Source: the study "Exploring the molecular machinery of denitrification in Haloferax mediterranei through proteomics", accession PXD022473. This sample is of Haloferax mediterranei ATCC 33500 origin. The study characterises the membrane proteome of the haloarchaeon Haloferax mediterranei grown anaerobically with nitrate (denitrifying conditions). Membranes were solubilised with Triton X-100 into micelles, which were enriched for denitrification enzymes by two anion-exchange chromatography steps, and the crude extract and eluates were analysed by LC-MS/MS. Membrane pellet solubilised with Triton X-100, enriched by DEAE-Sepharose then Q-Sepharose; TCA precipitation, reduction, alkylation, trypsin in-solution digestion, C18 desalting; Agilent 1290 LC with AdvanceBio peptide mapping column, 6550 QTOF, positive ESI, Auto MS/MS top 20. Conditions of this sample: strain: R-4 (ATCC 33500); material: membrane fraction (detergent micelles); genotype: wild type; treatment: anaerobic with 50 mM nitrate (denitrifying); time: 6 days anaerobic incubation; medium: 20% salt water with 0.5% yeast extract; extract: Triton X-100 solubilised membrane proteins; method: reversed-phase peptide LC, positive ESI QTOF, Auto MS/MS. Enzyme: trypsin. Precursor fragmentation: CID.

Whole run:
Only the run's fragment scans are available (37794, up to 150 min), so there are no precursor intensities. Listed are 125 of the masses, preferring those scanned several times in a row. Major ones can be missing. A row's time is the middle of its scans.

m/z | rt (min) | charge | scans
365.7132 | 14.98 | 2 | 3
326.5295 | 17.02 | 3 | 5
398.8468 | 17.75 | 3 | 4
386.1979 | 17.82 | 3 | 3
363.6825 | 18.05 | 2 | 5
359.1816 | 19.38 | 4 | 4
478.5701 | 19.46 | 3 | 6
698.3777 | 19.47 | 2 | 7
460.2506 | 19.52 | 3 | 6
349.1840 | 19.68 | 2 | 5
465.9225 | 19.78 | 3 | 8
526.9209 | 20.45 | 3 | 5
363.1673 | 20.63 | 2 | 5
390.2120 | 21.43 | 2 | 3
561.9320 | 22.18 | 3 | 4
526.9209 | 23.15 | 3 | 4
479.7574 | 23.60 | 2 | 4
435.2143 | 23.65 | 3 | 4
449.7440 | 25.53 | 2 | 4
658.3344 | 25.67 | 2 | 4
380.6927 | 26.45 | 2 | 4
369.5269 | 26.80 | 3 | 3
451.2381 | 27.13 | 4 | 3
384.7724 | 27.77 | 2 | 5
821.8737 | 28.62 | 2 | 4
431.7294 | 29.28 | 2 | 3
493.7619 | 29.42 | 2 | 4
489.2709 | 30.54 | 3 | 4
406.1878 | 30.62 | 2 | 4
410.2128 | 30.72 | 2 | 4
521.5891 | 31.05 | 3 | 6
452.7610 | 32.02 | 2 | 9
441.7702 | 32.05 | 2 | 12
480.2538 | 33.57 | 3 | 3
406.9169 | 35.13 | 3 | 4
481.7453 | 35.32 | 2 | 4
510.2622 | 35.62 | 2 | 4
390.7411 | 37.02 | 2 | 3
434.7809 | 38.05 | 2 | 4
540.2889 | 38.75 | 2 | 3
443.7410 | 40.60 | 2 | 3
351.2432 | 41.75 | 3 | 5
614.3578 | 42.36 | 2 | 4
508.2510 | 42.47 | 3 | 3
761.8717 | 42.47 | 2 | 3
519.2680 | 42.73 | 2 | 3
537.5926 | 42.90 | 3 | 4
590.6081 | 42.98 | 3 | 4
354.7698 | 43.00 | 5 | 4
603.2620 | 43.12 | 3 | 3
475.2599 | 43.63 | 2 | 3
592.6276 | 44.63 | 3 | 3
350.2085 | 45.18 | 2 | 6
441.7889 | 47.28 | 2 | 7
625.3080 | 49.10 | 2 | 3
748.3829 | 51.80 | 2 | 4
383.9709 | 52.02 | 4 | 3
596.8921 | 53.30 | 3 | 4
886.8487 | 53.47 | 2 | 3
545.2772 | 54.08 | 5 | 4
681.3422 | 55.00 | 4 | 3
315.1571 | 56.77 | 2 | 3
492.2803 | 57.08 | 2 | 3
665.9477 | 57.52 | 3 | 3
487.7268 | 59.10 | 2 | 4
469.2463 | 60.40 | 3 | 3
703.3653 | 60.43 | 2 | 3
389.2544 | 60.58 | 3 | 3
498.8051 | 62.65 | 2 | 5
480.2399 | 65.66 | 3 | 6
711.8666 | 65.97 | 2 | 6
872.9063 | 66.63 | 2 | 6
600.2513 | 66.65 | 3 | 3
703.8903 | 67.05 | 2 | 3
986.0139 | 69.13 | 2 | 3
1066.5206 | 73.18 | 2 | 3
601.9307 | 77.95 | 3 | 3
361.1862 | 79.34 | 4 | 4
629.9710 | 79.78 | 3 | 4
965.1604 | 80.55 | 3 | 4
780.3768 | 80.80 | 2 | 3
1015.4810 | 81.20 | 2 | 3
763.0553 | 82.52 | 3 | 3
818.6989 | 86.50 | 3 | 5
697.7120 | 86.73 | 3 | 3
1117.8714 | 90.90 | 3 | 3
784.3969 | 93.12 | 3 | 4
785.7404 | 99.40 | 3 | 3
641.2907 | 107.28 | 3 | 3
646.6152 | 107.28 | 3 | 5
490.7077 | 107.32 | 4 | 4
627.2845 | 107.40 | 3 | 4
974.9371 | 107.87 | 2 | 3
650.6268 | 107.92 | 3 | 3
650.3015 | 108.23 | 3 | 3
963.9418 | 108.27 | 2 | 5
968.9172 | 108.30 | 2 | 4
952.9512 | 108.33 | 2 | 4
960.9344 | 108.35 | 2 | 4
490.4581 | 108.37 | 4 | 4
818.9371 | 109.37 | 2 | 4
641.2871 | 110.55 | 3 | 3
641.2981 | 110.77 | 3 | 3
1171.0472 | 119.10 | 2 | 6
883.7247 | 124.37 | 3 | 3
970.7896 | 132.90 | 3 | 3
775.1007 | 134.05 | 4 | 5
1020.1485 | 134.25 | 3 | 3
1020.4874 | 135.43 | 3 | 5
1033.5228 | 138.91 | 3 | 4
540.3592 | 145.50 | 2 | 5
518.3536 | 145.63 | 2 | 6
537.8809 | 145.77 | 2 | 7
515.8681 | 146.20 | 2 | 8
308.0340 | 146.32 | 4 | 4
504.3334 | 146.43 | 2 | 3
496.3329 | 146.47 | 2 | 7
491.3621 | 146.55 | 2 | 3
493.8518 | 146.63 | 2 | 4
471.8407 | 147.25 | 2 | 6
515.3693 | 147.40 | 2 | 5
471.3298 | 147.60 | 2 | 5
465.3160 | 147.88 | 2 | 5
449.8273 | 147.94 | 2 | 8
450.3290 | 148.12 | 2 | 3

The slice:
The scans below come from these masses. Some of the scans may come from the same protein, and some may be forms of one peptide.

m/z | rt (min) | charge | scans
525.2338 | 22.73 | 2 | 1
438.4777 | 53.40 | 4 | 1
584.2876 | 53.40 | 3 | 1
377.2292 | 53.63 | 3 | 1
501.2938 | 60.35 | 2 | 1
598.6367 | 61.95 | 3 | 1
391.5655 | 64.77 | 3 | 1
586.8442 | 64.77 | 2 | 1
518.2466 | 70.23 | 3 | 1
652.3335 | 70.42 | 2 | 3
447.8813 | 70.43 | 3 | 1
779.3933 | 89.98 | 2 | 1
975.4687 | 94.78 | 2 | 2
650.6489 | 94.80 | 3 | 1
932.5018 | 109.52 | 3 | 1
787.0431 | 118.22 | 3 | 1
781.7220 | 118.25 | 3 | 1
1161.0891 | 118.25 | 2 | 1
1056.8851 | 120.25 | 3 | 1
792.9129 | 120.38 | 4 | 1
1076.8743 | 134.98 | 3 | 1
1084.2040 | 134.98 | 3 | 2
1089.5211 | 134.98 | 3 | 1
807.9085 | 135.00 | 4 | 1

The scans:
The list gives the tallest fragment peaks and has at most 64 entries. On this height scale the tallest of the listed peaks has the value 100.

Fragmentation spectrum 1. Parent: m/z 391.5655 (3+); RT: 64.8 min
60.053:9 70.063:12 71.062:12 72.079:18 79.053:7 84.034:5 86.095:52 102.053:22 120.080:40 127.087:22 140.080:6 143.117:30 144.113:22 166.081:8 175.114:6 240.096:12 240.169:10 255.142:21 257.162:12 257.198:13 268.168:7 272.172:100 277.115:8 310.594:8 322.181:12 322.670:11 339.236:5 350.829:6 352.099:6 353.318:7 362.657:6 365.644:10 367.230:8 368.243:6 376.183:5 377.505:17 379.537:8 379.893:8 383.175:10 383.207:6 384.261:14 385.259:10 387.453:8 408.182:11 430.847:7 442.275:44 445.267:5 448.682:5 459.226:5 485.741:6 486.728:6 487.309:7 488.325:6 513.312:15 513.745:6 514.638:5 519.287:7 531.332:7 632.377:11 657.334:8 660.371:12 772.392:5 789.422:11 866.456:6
Leading candidate: K[Carbamyl]IVFEAGIPR
Certainty: likely, 70%
Competing matches: [Carbamyl]-KIVFEAGIPR - unlikely, 20%
Same sequence; the site is what is uncertain.
Explained peaks under the best match:
272.172 → y2
385.259 → y3
442.275 → y4
513.312 → y5
257.162 → y5²⁺
789.422 → y7
384.261 → b3
531.332 → b4
660.371 → b5
255.142 → y2-NH3
772.392 → y7-NH3
268.168 → b2-NH3
367.230 → b3-NH3
322.181 → b5-NH3²⁺
144.113 → a1
257.198 → a2
632.377 → a5
70.063 → imm P
72.079 → imm V
86.095 → imm L/I
120.080 → imm F

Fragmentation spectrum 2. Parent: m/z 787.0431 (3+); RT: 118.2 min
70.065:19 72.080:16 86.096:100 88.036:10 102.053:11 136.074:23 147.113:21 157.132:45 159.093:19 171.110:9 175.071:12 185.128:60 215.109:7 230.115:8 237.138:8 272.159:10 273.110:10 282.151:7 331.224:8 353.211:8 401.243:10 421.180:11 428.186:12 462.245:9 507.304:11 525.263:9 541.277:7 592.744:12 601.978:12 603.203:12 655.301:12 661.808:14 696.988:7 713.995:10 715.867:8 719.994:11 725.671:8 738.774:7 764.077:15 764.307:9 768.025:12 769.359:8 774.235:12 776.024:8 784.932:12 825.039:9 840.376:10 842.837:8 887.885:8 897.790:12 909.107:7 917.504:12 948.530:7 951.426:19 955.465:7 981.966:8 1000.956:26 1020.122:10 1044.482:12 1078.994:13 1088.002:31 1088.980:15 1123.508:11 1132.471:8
Leading candidate: not identified

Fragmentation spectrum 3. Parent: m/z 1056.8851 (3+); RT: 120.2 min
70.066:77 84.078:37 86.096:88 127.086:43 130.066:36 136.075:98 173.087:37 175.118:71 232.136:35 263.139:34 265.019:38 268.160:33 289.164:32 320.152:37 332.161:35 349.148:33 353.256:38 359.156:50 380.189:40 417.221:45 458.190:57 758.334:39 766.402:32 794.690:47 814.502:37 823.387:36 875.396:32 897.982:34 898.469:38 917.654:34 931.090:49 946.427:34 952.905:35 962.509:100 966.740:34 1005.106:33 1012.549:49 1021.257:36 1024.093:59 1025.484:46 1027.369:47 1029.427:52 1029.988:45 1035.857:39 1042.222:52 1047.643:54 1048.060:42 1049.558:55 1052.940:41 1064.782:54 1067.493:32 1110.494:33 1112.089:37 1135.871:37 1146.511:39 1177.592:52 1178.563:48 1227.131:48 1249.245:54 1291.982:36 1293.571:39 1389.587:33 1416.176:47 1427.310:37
Leading candidate: none found

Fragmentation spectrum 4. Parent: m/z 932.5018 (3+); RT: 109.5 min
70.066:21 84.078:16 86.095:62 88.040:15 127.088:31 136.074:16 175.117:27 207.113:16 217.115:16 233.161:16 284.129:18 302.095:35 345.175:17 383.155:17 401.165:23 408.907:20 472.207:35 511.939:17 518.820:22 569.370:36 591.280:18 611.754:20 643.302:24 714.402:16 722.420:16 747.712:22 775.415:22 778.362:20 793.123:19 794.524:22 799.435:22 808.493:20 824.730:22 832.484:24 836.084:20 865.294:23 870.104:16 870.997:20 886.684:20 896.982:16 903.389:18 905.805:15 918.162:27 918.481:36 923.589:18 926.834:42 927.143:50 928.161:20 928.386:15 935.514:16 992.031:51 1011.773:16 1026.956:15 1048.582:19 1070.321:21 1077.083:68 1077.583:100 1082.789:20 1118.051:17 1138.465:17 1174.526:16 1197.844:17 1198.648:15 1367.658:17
Leading candidate: GDEVAK[Carbamyl]GINEALEQFDEIPKPVVVR
Certainty: possible, 40%
Explained peaks:
175.117 → y1
569.370 → y5
794.524 → y7
518.820 → y9²⁺
992.031 → y17²⁺
1048.582 → y18²⁺
1077.083 → y19²⁺
302.095 → b3
401.165 → b4
472.207 → b5
643.302 → b6
383.155 → b4-H2O
70.066 → imm P
86.095 → imm L/I
88.040 → imm D
1077.583 → y19²⁺ iso1

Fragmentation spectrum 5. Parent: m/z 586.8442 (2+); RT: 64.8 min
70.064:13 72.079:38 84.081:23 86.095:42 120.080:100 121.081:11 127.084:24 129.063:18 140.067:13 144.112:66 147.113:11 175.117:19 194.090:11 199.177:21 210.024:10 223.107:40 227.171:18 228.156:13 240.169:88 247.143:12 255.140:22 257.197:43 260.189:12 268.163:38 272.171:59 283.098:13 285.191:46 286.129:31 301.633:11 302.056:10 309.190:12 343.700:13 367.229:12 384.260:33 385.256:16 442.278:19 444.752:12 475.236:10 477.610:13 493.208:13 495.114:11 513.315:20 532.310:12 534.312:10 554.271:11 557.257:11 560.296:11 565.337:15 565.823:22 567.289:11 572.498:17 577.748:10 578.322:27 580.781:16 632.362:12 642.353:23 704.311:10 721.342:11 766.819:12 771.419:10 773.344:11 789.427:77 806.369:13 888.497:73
Leading candidate: K[Carbamyl]IVFEAGIPR
Certainty: probable, 85%
Explained peaks:
175.117 → y1
272.171 → y2
385.256 → y3
442.278 → y4
513.315 → y5
642.353 → y6
789.427 → y7
888.497 → y8
444.752 → y8²⁺
285.191 → b2
384.260 → b3
255.140 → y2-NH3
268.163 → b2-NH3
367.229 → b3-NH3
144.112 → a1
257.197 → a2
578.322 → prec-NH3²⁺
247.143 → internal-VF
70.064 → imm P
72.079 → imm V
86.095 → imm L/I
120.080 → imm F

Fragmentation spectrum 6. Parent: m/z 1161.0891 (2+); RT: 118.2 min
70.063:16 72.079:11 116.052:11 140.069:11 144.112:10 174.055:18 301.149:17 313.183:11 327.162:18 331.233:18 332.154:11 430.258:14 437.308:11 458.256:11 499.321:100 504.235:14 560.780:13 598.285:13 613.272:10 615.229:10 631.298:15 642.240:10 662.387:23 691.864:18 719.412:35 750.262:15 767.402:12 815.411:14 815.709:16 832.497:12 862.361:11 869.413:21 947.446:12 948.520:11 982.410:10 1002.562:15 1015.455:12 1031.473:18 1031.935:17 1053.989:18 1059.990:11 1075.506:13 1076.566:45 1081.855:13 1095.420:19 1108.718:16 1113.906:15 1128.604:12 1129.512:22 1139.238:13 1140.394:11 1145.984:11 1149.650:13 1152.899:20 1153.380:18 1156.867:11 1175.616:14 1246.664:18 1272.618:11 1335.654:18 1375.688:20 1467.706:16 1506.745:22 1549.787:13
Leading candidate: LASSVEEVMEAVEDIGYPAAIK
Certainty: confident, 99%
Explained peaks:
331.233 → y3
499.321 → y5
662.387 → y6
719.412 → y7
832.497 → y8
1076.566 → y10
1175.616 → y11
1246.664 → y12
1375.688 → y13
1506.745 → y14
458.256 → b5
815.411 → b8
1075.506 → b10
70.063 → imm P
72.079 → imm V

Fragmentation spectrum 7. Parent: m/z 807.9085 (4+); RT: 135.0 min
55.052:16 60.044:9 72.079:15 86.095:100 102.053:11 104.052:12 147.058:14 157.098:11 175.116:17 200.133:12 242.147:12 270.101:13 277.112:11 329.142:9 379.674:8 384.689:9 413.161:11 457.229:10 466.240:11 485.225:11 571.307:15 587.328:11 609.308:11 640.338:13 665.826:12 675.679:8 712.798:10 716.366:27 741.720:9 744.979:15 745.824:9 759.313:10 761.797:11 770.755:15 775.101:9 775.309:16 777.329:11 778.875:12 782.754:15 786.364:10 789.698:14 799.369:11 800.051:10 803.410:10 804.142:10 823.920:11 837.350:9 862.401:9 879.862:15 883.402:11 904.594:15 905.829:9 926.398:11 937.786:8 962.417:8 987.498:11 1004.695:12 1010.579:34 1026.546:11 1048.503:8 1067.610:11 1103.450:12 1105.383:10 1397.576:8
Leading candidate: LAGTNAEEGMEILNTELVQVEGTLENAVQR
Certainty: possible, 60%
Explained peaks:
175.116 → y1
587.328 → y5
716.366 → y6
987.498 → y9
242.147 → b3
457.229 → b5
786.364 → b8
1103.450 → b11
803.410 → prec-H2O⁴⁺
72.079 → imm V
86.095 → imm L/I
102.053 → imm E
104.052 → imm M

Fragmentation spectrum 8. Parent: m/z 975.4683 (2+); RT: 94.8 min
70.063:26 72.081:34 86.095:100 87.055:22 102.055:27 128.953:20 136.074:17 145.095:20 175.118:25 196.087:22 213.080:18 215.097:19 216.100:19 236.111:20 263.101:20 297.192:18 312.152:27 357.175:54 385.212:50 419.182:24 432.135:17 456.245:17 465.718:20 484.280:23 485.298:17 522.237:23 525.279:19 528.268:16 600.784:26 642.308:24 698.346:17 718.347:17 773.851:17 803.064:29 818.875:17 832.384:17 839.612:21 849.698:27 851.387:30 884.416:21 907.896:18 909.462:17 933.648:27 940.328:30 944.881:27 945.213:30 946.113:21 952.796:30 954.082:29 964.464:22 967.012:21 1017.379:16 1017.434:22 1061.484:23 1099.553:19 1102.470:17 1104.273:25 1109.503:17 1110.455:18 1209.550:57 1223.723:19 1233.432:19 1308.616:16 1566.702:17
Leading candidate: DVVAADAVMNIDDDALFR
Certainty: probable, 90%
Explained peaks:
175.118 → y1
851.387 → y7
964.464 → y8
1209.550 → y10
1308.616 → y11
818.875 → y15²⁺
385.212 → b4
456.245 → b5
642.308 → b7
1099.553 → b11
718.347 → y6-H2O
1061.484 → y9-NH3
357.175 → internal-VAAD
72.081 → imm V
86.095 → imm L/I
87.055 → imm N

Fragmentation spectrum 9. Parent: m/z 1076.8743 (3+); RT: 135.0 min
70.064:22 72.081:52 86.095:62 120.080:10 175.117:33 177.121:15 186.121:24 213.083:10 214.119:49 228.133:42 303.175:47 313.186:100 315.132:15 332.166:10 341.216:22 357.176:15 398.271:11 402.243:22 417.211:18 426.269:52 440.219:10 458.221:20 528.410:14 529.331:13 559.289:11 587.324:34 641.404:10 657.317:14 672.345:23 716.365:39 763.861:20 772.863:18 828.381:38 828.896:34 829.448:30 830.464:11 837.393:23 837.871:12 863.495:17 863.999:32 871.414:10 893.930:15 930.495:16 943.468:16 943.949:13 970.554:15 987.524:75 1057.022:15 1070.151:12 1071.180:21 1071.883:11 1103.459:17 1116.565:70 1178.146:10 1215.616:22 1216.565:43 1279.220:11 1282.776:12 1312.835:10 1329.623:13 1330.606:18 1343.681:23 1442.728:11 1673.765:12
Leading candidate: LAGTNAEEGMEILNTELVQVEGTLENAVQR
Certainty: confident, 99%
Explained peaks:
175.117 → y1
303.175 → y2
402.243 → y3
587.324 → y5
716.365 → y6
829.448 → y7
930.495 → y8
987.524 → y9
1116.565 → y10
1215.616 → y11
1343.681 → y12
672.345 → y12²⁺
657.317 → b7
1103.459 → b11
1329.623 → b13
1673.765 → b16
1071.180 → prec-NH3³⁺
228.133 → internal-LN
341.216 → internal-ILN
357.176 → internal-QVE
458.221 → internal-LNTE
72.081 → imm V
86.095 → imm L/I

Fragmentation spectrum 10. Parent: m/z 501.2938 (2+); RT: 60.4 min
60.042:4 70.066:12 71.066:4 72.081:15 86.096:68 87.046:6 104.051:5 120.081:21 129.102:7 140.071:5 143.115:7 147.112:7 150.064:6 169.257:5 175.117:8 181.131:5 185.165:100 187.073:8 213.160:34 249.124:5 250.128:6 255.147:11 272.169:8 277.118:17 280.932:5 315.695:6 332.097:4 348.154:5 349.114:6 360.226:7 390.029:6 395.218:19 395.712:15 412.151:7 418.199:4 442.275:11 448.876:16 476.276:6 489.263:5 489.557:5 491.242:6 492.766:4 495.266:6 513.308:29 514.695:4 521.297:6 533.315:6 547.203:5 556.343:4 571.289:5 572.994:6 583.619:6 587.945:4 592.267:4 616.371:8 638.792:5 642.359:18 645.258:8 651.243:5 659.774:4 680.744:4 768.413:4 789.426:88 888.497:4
Compared with scan 5, the neutral mass is about 171.10 Da lighter. Recurring here: scan 5's y1, y2, y4, y5, y6, y7 and y8. Moved by the same mass: scan 5's b3 to 213.160 (b2 here).
Leading candidate: IVFEAGIPR
Certainty: confident, 99%
Explained peaks:
175.117 → y1
272.169 → y2
442.275 → y4
513.308 → y5
642.359 → y6
789.426 → y7
395.218 → y7²⁺
888.497 → y8
213.160 → b2
360.226 → b3
489.263 → b4
255.147 → y2-NH3
185.165 → a2
249.124 → internal-FE-CO
277.118 → internal-FE
348.154 → internal-FEA
70.066 → imm P
72.081 → imm V
86.096 → imm L/I
120.081 → imm F

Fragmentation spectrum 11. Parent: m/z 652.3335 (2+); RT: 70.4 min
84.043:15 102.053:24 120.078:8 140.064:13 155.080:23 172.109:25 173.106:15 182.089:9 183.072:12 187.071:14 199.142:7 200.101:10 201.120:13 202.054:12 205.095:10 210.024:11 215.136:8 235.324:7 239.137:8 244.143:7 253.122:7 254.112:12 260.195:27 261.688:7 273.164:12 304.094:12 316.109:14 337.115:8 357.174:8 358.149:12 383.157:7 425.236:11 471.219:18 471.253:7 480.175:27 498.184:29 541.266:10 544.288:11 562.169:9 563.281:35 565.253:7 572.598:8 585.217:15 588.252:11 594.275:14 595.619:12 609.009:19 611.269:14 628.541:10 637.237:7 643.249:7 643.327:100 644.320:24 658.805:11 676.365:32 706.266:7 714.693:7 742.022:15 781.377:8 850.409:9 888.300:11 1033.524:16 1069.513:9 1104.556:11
Leading candidate: QAAEDILGMDLK
Certainty: probable, 90%
Explained peaks:
260.195 → y2
563.281 → y5
676.365 → y6
1033.524 → y9
1104.556 → y10
200.101 → b2
182.089 → b2-H2O
254.112 → b3-NH3
383.157 → b4-NH3
498.184 → b5-NH3
172.109 → a2
643.327 → prec-H2O²⁺
304.094 → internal-GMD
316.109 → internal-AED
84.043 → imm E-H2O
102.053 → imm E

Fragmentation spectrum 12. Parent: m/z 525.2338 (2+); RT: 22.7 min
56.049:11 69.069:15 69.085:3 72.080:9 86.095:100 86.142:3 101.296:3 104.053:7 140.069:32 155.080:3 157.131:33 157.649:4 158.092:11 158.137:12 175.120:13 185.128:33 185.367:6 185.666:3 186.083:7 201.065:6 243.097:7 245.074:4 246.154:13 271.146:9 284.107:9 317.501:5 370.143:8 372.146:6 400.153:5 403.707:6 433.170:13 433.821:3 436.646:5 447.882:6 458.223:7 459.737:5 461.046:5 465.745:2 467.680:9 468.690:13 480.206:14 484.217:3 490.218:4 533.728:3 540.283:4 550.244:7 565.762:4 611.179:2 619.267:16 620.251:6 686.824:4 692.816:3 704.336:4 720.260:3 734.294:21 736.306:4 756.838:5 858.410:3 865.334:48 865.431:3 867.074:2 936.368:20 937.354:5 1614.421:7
Leading candidate: IAMDEDEAR
Certainty: confident, 99%
Explained peaks:
175.120 → y1
246.154 → y2
490.218 → y4
619.267 → y5
734.294 → y6
865.334 → y7
433.170 → y7²⁺
936.368 → y8
468.690 → y8²⁺
185.128 → b2
158.092 → y1-NH3
157.131 → a2
245.074 → internal-DE
86.095 → imm L/I
104.053 → imm M

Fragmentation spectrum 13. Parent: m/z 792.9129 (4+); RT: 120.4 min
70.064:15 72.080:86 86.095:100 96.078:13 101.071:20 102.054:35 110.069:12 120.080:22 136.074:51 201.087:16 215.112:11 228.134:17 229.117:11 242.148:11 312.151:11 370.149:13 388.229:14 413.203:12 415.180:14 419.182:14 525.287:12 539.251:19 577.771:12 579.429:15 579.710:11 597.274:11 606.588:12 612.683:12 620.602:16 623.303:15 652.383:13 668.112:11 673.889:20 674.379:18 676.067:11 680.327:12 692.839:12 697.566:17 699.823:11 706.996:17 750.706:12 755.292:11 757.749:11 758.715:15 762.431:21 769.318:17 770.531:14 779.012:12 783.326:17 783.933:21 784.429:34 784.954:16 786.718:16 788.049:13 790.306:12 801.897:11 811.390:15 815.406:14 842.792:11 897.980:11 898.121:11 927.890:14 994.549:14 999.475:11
Leading candidate: LASSVEEVMEAVEDIGYPAAIK[Carbamyl]AQVHVGGR
Certainty: unlikely, 35%
Explained peaks:
388.229 → y4
525.287 → y5
994.549 → y9
673.889 → y13²⁺
783.933 → y15²⁺
897.980 → y17²⁺
815.406 → b8
215.112 → y2-NH3
415.180 → internal-AVED
70.064 → imm P
72.080 → imm V
86.095 → imm L/I
101.071 → imm Q
102.054 → imm E
110.069 → imm H
136.074 → imm Y
784.429 → y15²⁺ iso1

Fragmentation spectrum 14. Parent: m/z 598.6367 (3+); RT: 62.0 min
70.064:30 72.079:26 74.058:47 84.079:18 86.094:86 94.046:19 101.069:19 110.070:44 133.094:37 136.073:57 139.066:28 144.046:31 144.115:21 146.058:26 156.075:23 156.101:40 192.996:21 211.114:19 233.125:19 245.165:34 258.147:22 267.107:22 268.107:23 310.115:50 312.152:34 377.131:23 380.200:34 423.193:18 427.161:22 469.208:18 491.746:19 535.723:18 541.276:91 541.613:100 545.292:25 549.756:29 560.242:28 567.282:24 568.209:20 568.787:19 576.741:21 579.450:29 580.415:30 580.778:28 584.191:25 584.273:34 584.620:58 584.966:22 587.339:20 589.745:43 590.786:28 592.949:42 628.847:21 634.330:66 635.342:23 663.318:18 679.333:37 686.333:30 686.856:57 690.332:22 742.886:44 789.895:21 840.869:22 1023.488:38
Leading candidate: not identified

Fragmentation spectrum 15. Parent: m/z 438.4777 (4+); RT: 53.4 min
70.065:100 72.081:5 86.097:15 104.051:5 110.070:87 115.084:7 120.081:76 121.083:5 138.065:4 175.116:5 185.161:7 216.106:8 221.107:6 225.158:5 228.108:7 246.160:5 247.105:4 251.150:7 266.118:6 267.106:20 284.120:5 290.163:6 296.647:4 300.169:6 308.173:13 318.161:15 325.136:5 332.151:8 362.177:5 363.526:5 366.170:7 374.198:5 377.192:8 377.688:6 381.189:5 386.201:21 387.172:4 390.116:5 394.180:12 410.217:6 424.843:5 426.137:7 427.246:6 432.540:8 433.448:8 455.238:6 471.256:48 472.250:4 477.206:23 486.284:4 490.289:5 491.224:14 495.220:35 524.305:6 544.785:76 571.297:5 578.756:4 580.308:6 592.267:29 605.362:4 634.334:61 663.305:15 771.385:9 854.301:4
Leading candidate: EHIDPAFGLHPYQAR
Certainty: probable, 90%
Explained peaks:
175.116 → y1
246.160 → y2
634.334 → y5
771.385 → y6
386.201 → y6²⁺
471.256 → y8²⁺
544.785 → y9²⁺
363.526 → y9³⁺
580.308 → y10²⁺
267.106 → b2
495.220 → b4
592.267 → b5
663.305 → b6
377.688 → y6-NH3²⁺
362.177 → b3-H2O
477.206 → b4-H2O
251.150 → internal-HI
308.173 → internal-GLH
455.238 → internal-FGLH
70.065 → imm P
86.097 → imm L/I
110.070 → imm H
120.081 → imm F
121.083 → imm F iso1

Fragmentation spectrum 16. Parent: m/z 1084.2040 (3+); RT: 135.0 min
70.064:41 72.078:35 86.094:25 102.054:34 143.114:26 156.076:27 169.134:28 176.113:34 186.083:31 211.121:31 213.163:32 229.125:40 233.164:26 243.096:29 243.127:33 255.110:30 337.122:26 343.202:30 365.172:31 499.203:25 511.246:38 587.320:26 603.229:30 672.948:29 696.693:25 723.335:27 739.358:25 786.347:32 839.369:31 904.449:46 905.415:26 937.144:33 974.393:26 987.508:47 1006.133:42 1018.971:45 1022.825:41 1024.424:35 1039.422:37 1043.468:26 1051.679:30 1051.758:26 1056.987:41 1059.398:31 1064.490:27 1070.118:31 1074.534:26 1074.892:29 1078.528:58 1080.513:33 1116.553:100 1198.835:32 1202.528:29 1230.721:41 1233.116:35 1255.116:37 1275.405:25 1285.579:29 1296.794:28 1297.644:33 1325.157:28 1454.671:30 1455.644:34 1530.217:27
Leading candidate: LAGTNAEEGMEILNTELVQVEGTLENAVQR, carrying a sodium ion in place of a proton (+21.982 Da) at an undetermined site
Certainty: possible, 40%
Explained peaks:
587.320 → y5
987.508 → y9
1116.553 → y10
904.449 → y16²⁺
1233.116 → y22²⁺
1297.644 → y23²⁺
1454.671 → y26²⁺
343.202 → b4
786.347 → b8
511.246 → b6-NH3
1078.528 → prec-NH3³⁺
72.078 → imm V
86.094 → imm L/I
102.054 → imm E

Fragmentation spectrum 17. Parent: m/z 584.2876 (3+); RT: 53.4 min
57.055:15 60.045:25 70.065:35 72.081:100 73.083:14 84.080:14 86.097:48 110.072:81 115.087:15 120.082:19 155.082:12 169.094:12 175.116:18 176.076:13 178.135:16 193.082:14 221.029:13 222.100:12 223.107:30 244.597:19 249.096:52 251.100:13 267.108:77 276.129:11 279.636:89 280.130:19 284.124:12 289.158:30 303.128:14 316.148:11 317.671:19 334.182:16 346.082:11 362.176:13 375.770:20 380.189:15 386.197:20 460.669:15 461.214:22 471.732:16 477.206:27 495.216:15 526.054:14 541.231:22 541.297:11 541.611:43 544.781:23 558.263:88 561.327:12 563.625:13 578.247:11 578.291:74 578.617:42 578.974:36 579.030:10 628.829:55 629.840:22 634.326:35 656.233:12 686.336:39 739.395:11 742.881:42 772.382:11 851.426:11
Same neutral mass as scan 15, at another charge and at about the same time. The peaks in common include scan 15's b2, b4, y1, y5, y6²⁺ and y9²⁺.
Leading candidate: EHIDPAFGLHPYQAR
Certainty: probable, 90%
Explained peaks:
175.116 → y1
634.326 → y5
317.671 → y5²⁺
386.197 → y6²⁺
544.781 → y9²⁺
628.829 → y11²⁺
686.336 → y12²⁺
742.881 → y13²⁺
267.108 → b2
380.189 → b3
495.216 → b4
249.096 → b2-H2O
362.176 → b3-H2O
477.206 → b4-H2O
578.291 → prec-H2O³⁺
578.617 → prec-NH3³⁺
169.094 → internal-PA
284.124 → internal-DPA
70.065 → imm P
86.097 → imm L/I
110.072 → imm H
120.082 → imm F

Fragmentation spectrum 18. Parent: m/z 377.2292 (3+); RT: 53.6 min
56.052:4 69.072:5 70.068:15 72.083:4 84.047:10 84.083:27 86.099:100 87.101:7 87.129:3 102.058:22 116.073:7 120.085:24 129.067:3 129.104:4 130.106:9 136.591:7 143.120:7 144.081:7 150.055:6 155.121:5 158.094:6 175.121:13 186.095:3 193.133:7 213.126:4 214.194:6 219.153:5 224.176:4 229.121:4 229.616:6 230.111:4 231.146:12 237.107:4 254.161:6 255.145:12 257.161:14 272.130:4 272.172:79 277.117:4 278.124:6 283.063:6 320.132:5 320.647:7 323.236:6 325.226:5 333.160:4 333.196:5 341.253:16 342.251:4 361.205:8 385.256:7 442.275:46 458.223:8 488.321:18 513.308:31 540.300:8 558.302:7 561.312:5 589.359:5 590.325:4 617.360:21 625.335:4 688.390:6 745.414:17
Against scan 5, this peptide measures about 43.01 Da lighter. Shared peaks include scan 5's y1, y2, y3, y4 and y5. Moved by the same mass: scan 5's b3 to 341.253.
Leading candidate: KIVFEAGIPR
Certainty: confident, 99%
Explained peaks:
175.121 → y1
272.172 → y2
136.591 → y2²⁺
385.256 → y3
193.133 → y3²⁺
442.275 → y4
513.308 → y5
257.161 → y5²⁺
341.253 → b3
488.321 → b4
617.360 → b5
688.390 → b6
745.414 → b7
158.094 → y1-NH3
254.161 → y2-H2O
255.145 → y2-NH3
213.126 → y4-NH3²⁺
625.335 → y6-NH3
224.176 → b2-H2O
214.194 → a2
129.067 → internal-AG
277.117 → internal-FE
70.068 → imm P
72.083 → imm V
86.099 → imm L/I
87.101 → imm L/I iso1

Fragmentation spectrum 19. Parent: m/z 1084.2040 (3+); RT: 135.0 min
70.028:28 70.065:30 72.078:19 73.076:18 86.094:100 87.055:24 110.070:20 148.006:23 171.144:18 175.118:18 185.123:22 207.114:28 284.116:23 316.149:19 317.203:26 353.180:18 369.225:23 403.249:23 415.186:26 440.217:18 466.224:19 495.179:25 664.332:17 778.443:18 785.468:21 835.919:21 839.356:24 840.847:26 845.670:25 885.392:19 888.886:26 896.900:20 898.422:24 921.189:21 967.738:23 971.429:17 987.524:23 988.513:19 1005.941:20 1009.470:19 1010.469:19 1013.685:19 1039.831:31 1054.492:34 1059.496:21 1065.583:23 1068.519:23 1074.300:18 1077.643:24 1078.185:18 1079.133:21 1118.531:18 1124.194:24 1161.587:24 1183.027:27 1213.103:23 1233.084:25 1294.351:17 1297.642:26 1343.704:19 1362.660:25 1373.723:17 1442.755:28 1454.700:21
Leading candidate: LAGTNAEEGMEILNTELVQVEGTLENAVQR plus a sodium ion in place of a proton (+21.982 Da), site not determined
Certainty: possible, 40%
Explained peaks:
175.118 → y1
987.524 → y9
1343.704 → y12
1442.755 → y13
1297.642 → y23²⁺
1454.700 → y26²⁺
1213.103 → y22-H2O²⁺
440.217 → b5-NH3
1078.185 → prec-H2O³⁺
72.078 → imm V
86.094 → imm L/I
87.055 → imm N

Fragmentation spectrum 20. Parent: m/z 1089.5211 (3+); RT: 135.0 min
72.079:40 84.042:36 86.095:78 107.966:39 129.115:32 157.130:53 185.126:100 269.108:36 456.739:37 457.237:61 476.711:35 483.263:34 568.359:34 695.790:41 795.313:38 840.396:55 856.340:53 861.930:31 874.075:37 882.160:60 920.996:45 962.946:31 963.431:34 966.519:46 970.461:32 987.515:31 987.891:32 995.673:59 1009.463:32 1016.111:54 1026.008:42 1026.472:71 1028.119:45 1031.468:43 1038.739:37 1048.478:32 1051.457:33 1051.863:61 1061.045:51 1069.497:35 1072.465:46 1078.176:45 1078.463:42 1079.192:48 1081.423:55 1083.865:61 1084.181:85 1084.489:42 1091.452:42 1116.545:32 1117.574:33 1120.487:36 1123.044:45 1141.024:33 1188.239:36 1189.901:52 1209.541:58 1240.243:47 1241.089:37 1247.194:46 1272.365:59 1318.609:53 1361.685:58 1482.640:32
Leading candidate: LAGTNAEEGMEILNTELVQVEGTLENAVQR with a calcium ion in place of two protons (+37.947 Da) (unlocalised)
Certainty: possible, 40%
Explained peaks:
987.515 → y9
1116.545 → y10
1026.008 → y18²⁺
1241.089 → y22²⁺
185.126 → b2
457.237 → b5
456.739 → y8-H2O²⁺
157.130 → a2
72.079 → imm V
84.042 → imm E-H2O
86.095 → imm L/I

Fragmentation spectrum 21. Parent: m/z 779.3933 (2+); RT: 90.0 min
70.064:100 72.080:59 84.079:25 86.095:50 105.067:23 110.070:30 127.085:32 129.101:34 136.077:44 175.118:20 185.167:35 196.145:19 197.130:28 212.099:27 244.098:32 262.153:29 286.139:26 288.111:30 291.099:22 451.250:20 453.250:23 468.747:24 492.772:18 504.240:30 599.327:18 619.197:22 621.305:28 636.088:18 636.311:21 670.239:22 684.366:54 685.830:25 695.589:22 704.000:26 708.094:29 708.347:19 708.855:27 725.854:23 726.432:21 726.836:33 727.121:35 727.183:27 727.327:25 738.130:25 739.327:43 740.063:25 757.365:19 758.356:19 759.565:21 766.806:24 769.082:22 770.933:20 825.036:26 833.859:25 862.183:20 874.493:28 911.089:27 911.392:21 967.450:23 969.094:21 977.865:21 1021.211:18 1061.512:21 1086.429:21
Leading candidate: unidentified

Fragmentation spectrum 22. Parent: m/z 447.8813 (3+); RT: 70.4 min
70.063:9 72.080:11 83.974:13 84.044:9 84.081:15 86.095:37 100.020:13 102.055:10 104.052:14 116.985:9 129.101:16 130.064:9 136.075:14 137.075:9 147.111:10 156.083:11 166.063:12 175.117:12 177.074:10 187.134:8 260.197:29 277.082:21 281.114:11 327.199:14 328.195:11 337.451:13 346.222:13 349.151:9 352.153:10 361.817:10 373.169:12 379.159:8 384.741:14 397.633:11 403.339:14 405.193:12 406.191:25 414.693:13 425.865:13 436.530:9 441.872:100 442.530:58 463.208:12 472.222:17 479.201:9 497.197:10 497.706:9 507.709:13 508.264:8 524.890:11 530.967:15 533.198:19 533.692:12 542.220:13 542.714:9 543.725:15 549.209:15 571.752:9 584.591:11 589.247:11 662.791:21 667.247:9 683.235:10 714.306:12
Leading candidate: no peptide assigned

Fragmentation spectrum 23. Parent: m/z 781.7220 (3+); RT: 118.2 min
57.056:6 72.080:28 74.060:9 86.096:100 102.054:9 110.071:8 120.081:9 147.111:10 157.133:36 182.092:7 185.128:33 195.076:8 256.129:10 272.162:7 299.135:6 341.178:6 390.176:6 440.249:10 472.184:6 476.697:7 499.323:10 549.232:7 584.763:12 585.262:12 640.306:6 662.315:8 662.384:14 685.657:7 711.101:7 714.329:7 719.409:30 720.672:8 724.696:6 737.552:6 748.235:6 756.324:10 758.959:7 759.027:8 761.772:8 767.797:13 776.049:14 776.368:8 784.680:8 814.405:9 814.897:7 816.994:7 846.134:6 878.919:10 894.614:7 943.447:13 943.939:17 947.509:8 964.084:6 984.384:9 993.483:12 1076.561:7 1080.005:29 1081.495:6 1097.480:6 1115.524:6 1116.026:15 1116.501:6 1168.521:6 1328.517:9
Against scan 6, the neutral mass is about 21.98 Da heavier. The peaks in common include that scan's y5, y6, y7 and y10. Moved by the same mass: that scan's b10 to 1097.480.
Leading candidate: LASSVEEVMEAVEDIGYPAAIK, carrying a sodium ion in place of a proton (+21.982 Da) at an undetermined site
Certainty: probable, 90%
Explained peaks:
147.111 → y1
74.060 → y1²⁺
499.323 → y5
662.384 → y6
719.409 → y7
947.509 → y9
1076.561 → y10
814.405 → y15²⁺
878.919 → y16²⁺
943.447 → y17²⁺
1080.005 → y20²⁺
1115.524 → y21²⁺
185.128 → b2
272.162 → b3
1097.480 → b10
1168.521 → b11
341.178 → b4-H2O
440.249 → b5-H2O
157.133 → a2
776.049 → prec-NH3³⁺
72.080 → imm V
86.096 → imm L/I
102.054 → imm E
1116.026 → y21²⁺ iso1

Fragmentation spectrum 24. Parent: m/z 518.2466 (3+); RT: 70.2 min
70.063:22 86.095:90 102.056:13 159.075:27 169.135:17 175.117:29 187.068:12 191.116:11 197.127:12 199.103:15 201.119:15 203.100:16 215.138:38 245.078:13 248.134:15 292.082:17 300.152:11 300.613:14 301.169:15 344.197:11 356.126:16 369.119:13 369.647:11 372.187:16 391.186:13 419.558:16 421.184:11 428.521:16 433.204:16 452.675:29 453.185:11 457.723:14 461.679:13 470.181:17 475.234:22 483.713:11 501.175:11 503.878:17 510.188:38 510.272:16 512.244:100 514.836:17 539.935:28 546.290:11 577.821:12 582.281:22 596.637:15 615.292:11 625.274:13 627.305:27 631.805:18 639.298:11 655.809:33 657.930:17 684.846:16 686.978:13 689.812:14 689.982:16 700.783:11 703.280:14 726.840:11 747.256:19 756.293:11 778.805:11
Leading candidate: no confident match

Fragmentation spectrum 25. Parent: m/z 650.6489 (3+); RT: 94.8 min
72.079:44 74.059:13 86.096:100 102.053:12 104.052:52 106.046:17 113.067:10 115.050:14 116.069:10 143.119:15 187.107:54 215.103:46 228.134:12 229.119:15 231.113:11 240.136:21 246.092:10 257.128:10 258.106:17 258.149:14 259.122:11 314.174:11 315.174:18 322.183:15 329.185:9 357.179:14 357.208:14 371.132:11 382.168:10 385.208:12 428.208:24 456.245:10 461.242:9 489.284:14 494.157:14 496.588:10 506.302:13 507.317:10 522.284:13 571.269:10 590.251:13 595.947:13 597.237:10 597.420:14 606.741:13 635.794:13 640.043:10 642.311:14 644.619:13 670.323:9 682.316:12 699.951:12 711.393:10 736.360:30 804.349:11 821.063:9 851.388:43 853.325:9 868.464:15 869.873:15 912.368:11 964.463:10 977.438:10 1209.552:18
Same neutral mass as scan 8, at another charge and at about the same time. Recurring here: scan 8's b4, b5, b7, y7, y8 and y10.
Leading candidate: DVVAADAVMNIDDDALFR
Certainty: confident, 99%
Explained peaks:
322.183 → y2
506.302 → y4
736.360 → y6
851.388 → y7
964.463 → y8
1209.552 → y10
215.103 → b2
314.174 → b3
385.208 → b4
456.245 → b5
571.269 → b6
642.311 → b7
489.284 → y4-NH3
187.107 → a2
228.134 → internal-NI
229.119 → internal-ID
246.092 → internal-MN
258.106 → internal-AAD
72.079 → imm V
86.096 → imm L/I
104.052 → imm M

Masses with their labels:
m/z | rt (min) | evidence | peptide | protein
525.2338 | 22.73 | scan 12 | IAMDEDEAR | sucC
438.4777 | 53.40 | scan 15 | EHIDPAFGLHPYQAR | sucC
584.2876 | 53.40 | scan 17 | EHIDPAFGLHPYQAR | sucC
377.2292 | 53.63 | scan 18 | KIVFEAGIPR | sucC
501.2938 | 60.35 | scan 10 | IVFEAGIPR | sucC
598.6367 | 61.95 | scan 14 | not assigned | -
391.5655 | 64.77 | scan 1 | K[Carbamyl]IVFEAGIPR (site uncertain) | sucC
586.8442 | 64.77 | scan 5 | K[Carbamyl]IVFEAGIPR | sucC
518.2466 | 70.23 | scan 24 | not assigned | -
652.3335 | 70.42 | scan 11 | QAAEDILGMDLK | sucC
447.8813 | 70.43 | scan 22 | not assigned | -
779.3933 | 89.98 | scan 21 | not assigned | -
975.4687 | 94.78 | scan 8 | DVVAADAVMNIDDDALFR | sucC
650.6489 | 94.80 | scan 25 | DVVAADAVMNIDDDALFR | sucC
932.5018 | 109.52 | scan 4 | GDEVAK[Carbamyl]GINEALEQFDEIPKPVVVR (only a guess) | sucC, if the peptide is right
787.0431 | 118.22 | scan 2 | not assigned | -
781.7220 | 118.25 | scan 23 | LASSVEEVMEAVEDIGYPAAIK, carrying a sodium ion in place of a proton (+21.982 Da) at an undetermined site | sucC
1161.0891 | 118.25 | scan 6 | LASSVEEVMEAVEDIGYPAAIK | sucC
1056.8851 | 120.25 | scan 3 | not assigned | -
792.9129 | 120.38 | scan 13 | LASSVEEVMEAVEDIGYPAAIK[Carbamyl]AQVHVGGR (only a guess) | sucC, if the peptide is right
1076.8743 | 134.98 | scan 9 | LAGTNAEEGMEILNTELVQVEGTLENAVQR | sucC
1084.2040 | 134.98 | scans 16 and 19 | LAGTNAEEGMEILNTELVQVEGTLENAVQR plus a sodium ion in place of a proton (+21.982 Da), site not determined (only a guess) | sucC, if the peptide is right
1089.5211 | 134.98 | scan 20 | LAGTNAEEGMEILNTELVQVEGTLENAVQR + a calcium ion in place of two protons (+37.947 Da) (site open) (only a guess) | sucC, if the peptide is right
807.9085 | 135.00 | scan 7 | LAGTNAEEGMEILNTELVQVEGTLENAVQR (uncertain) | sucC, if the peptide is right

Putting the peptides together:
- Scans 1, 5, 6, 8, 9, 10, 11, 12, 15, 17, 18, 23 and 25: 8 peptides of Succinate--CoA ligase [ADP-forming] subunit beta (sucC, I3R7E5). These scans cover residues 24-45, 61-81, 139-163, 200-217 and 342-371 of its 381 residues. Scans 4, 7, 13, 16, 19 and 20 may belong here too.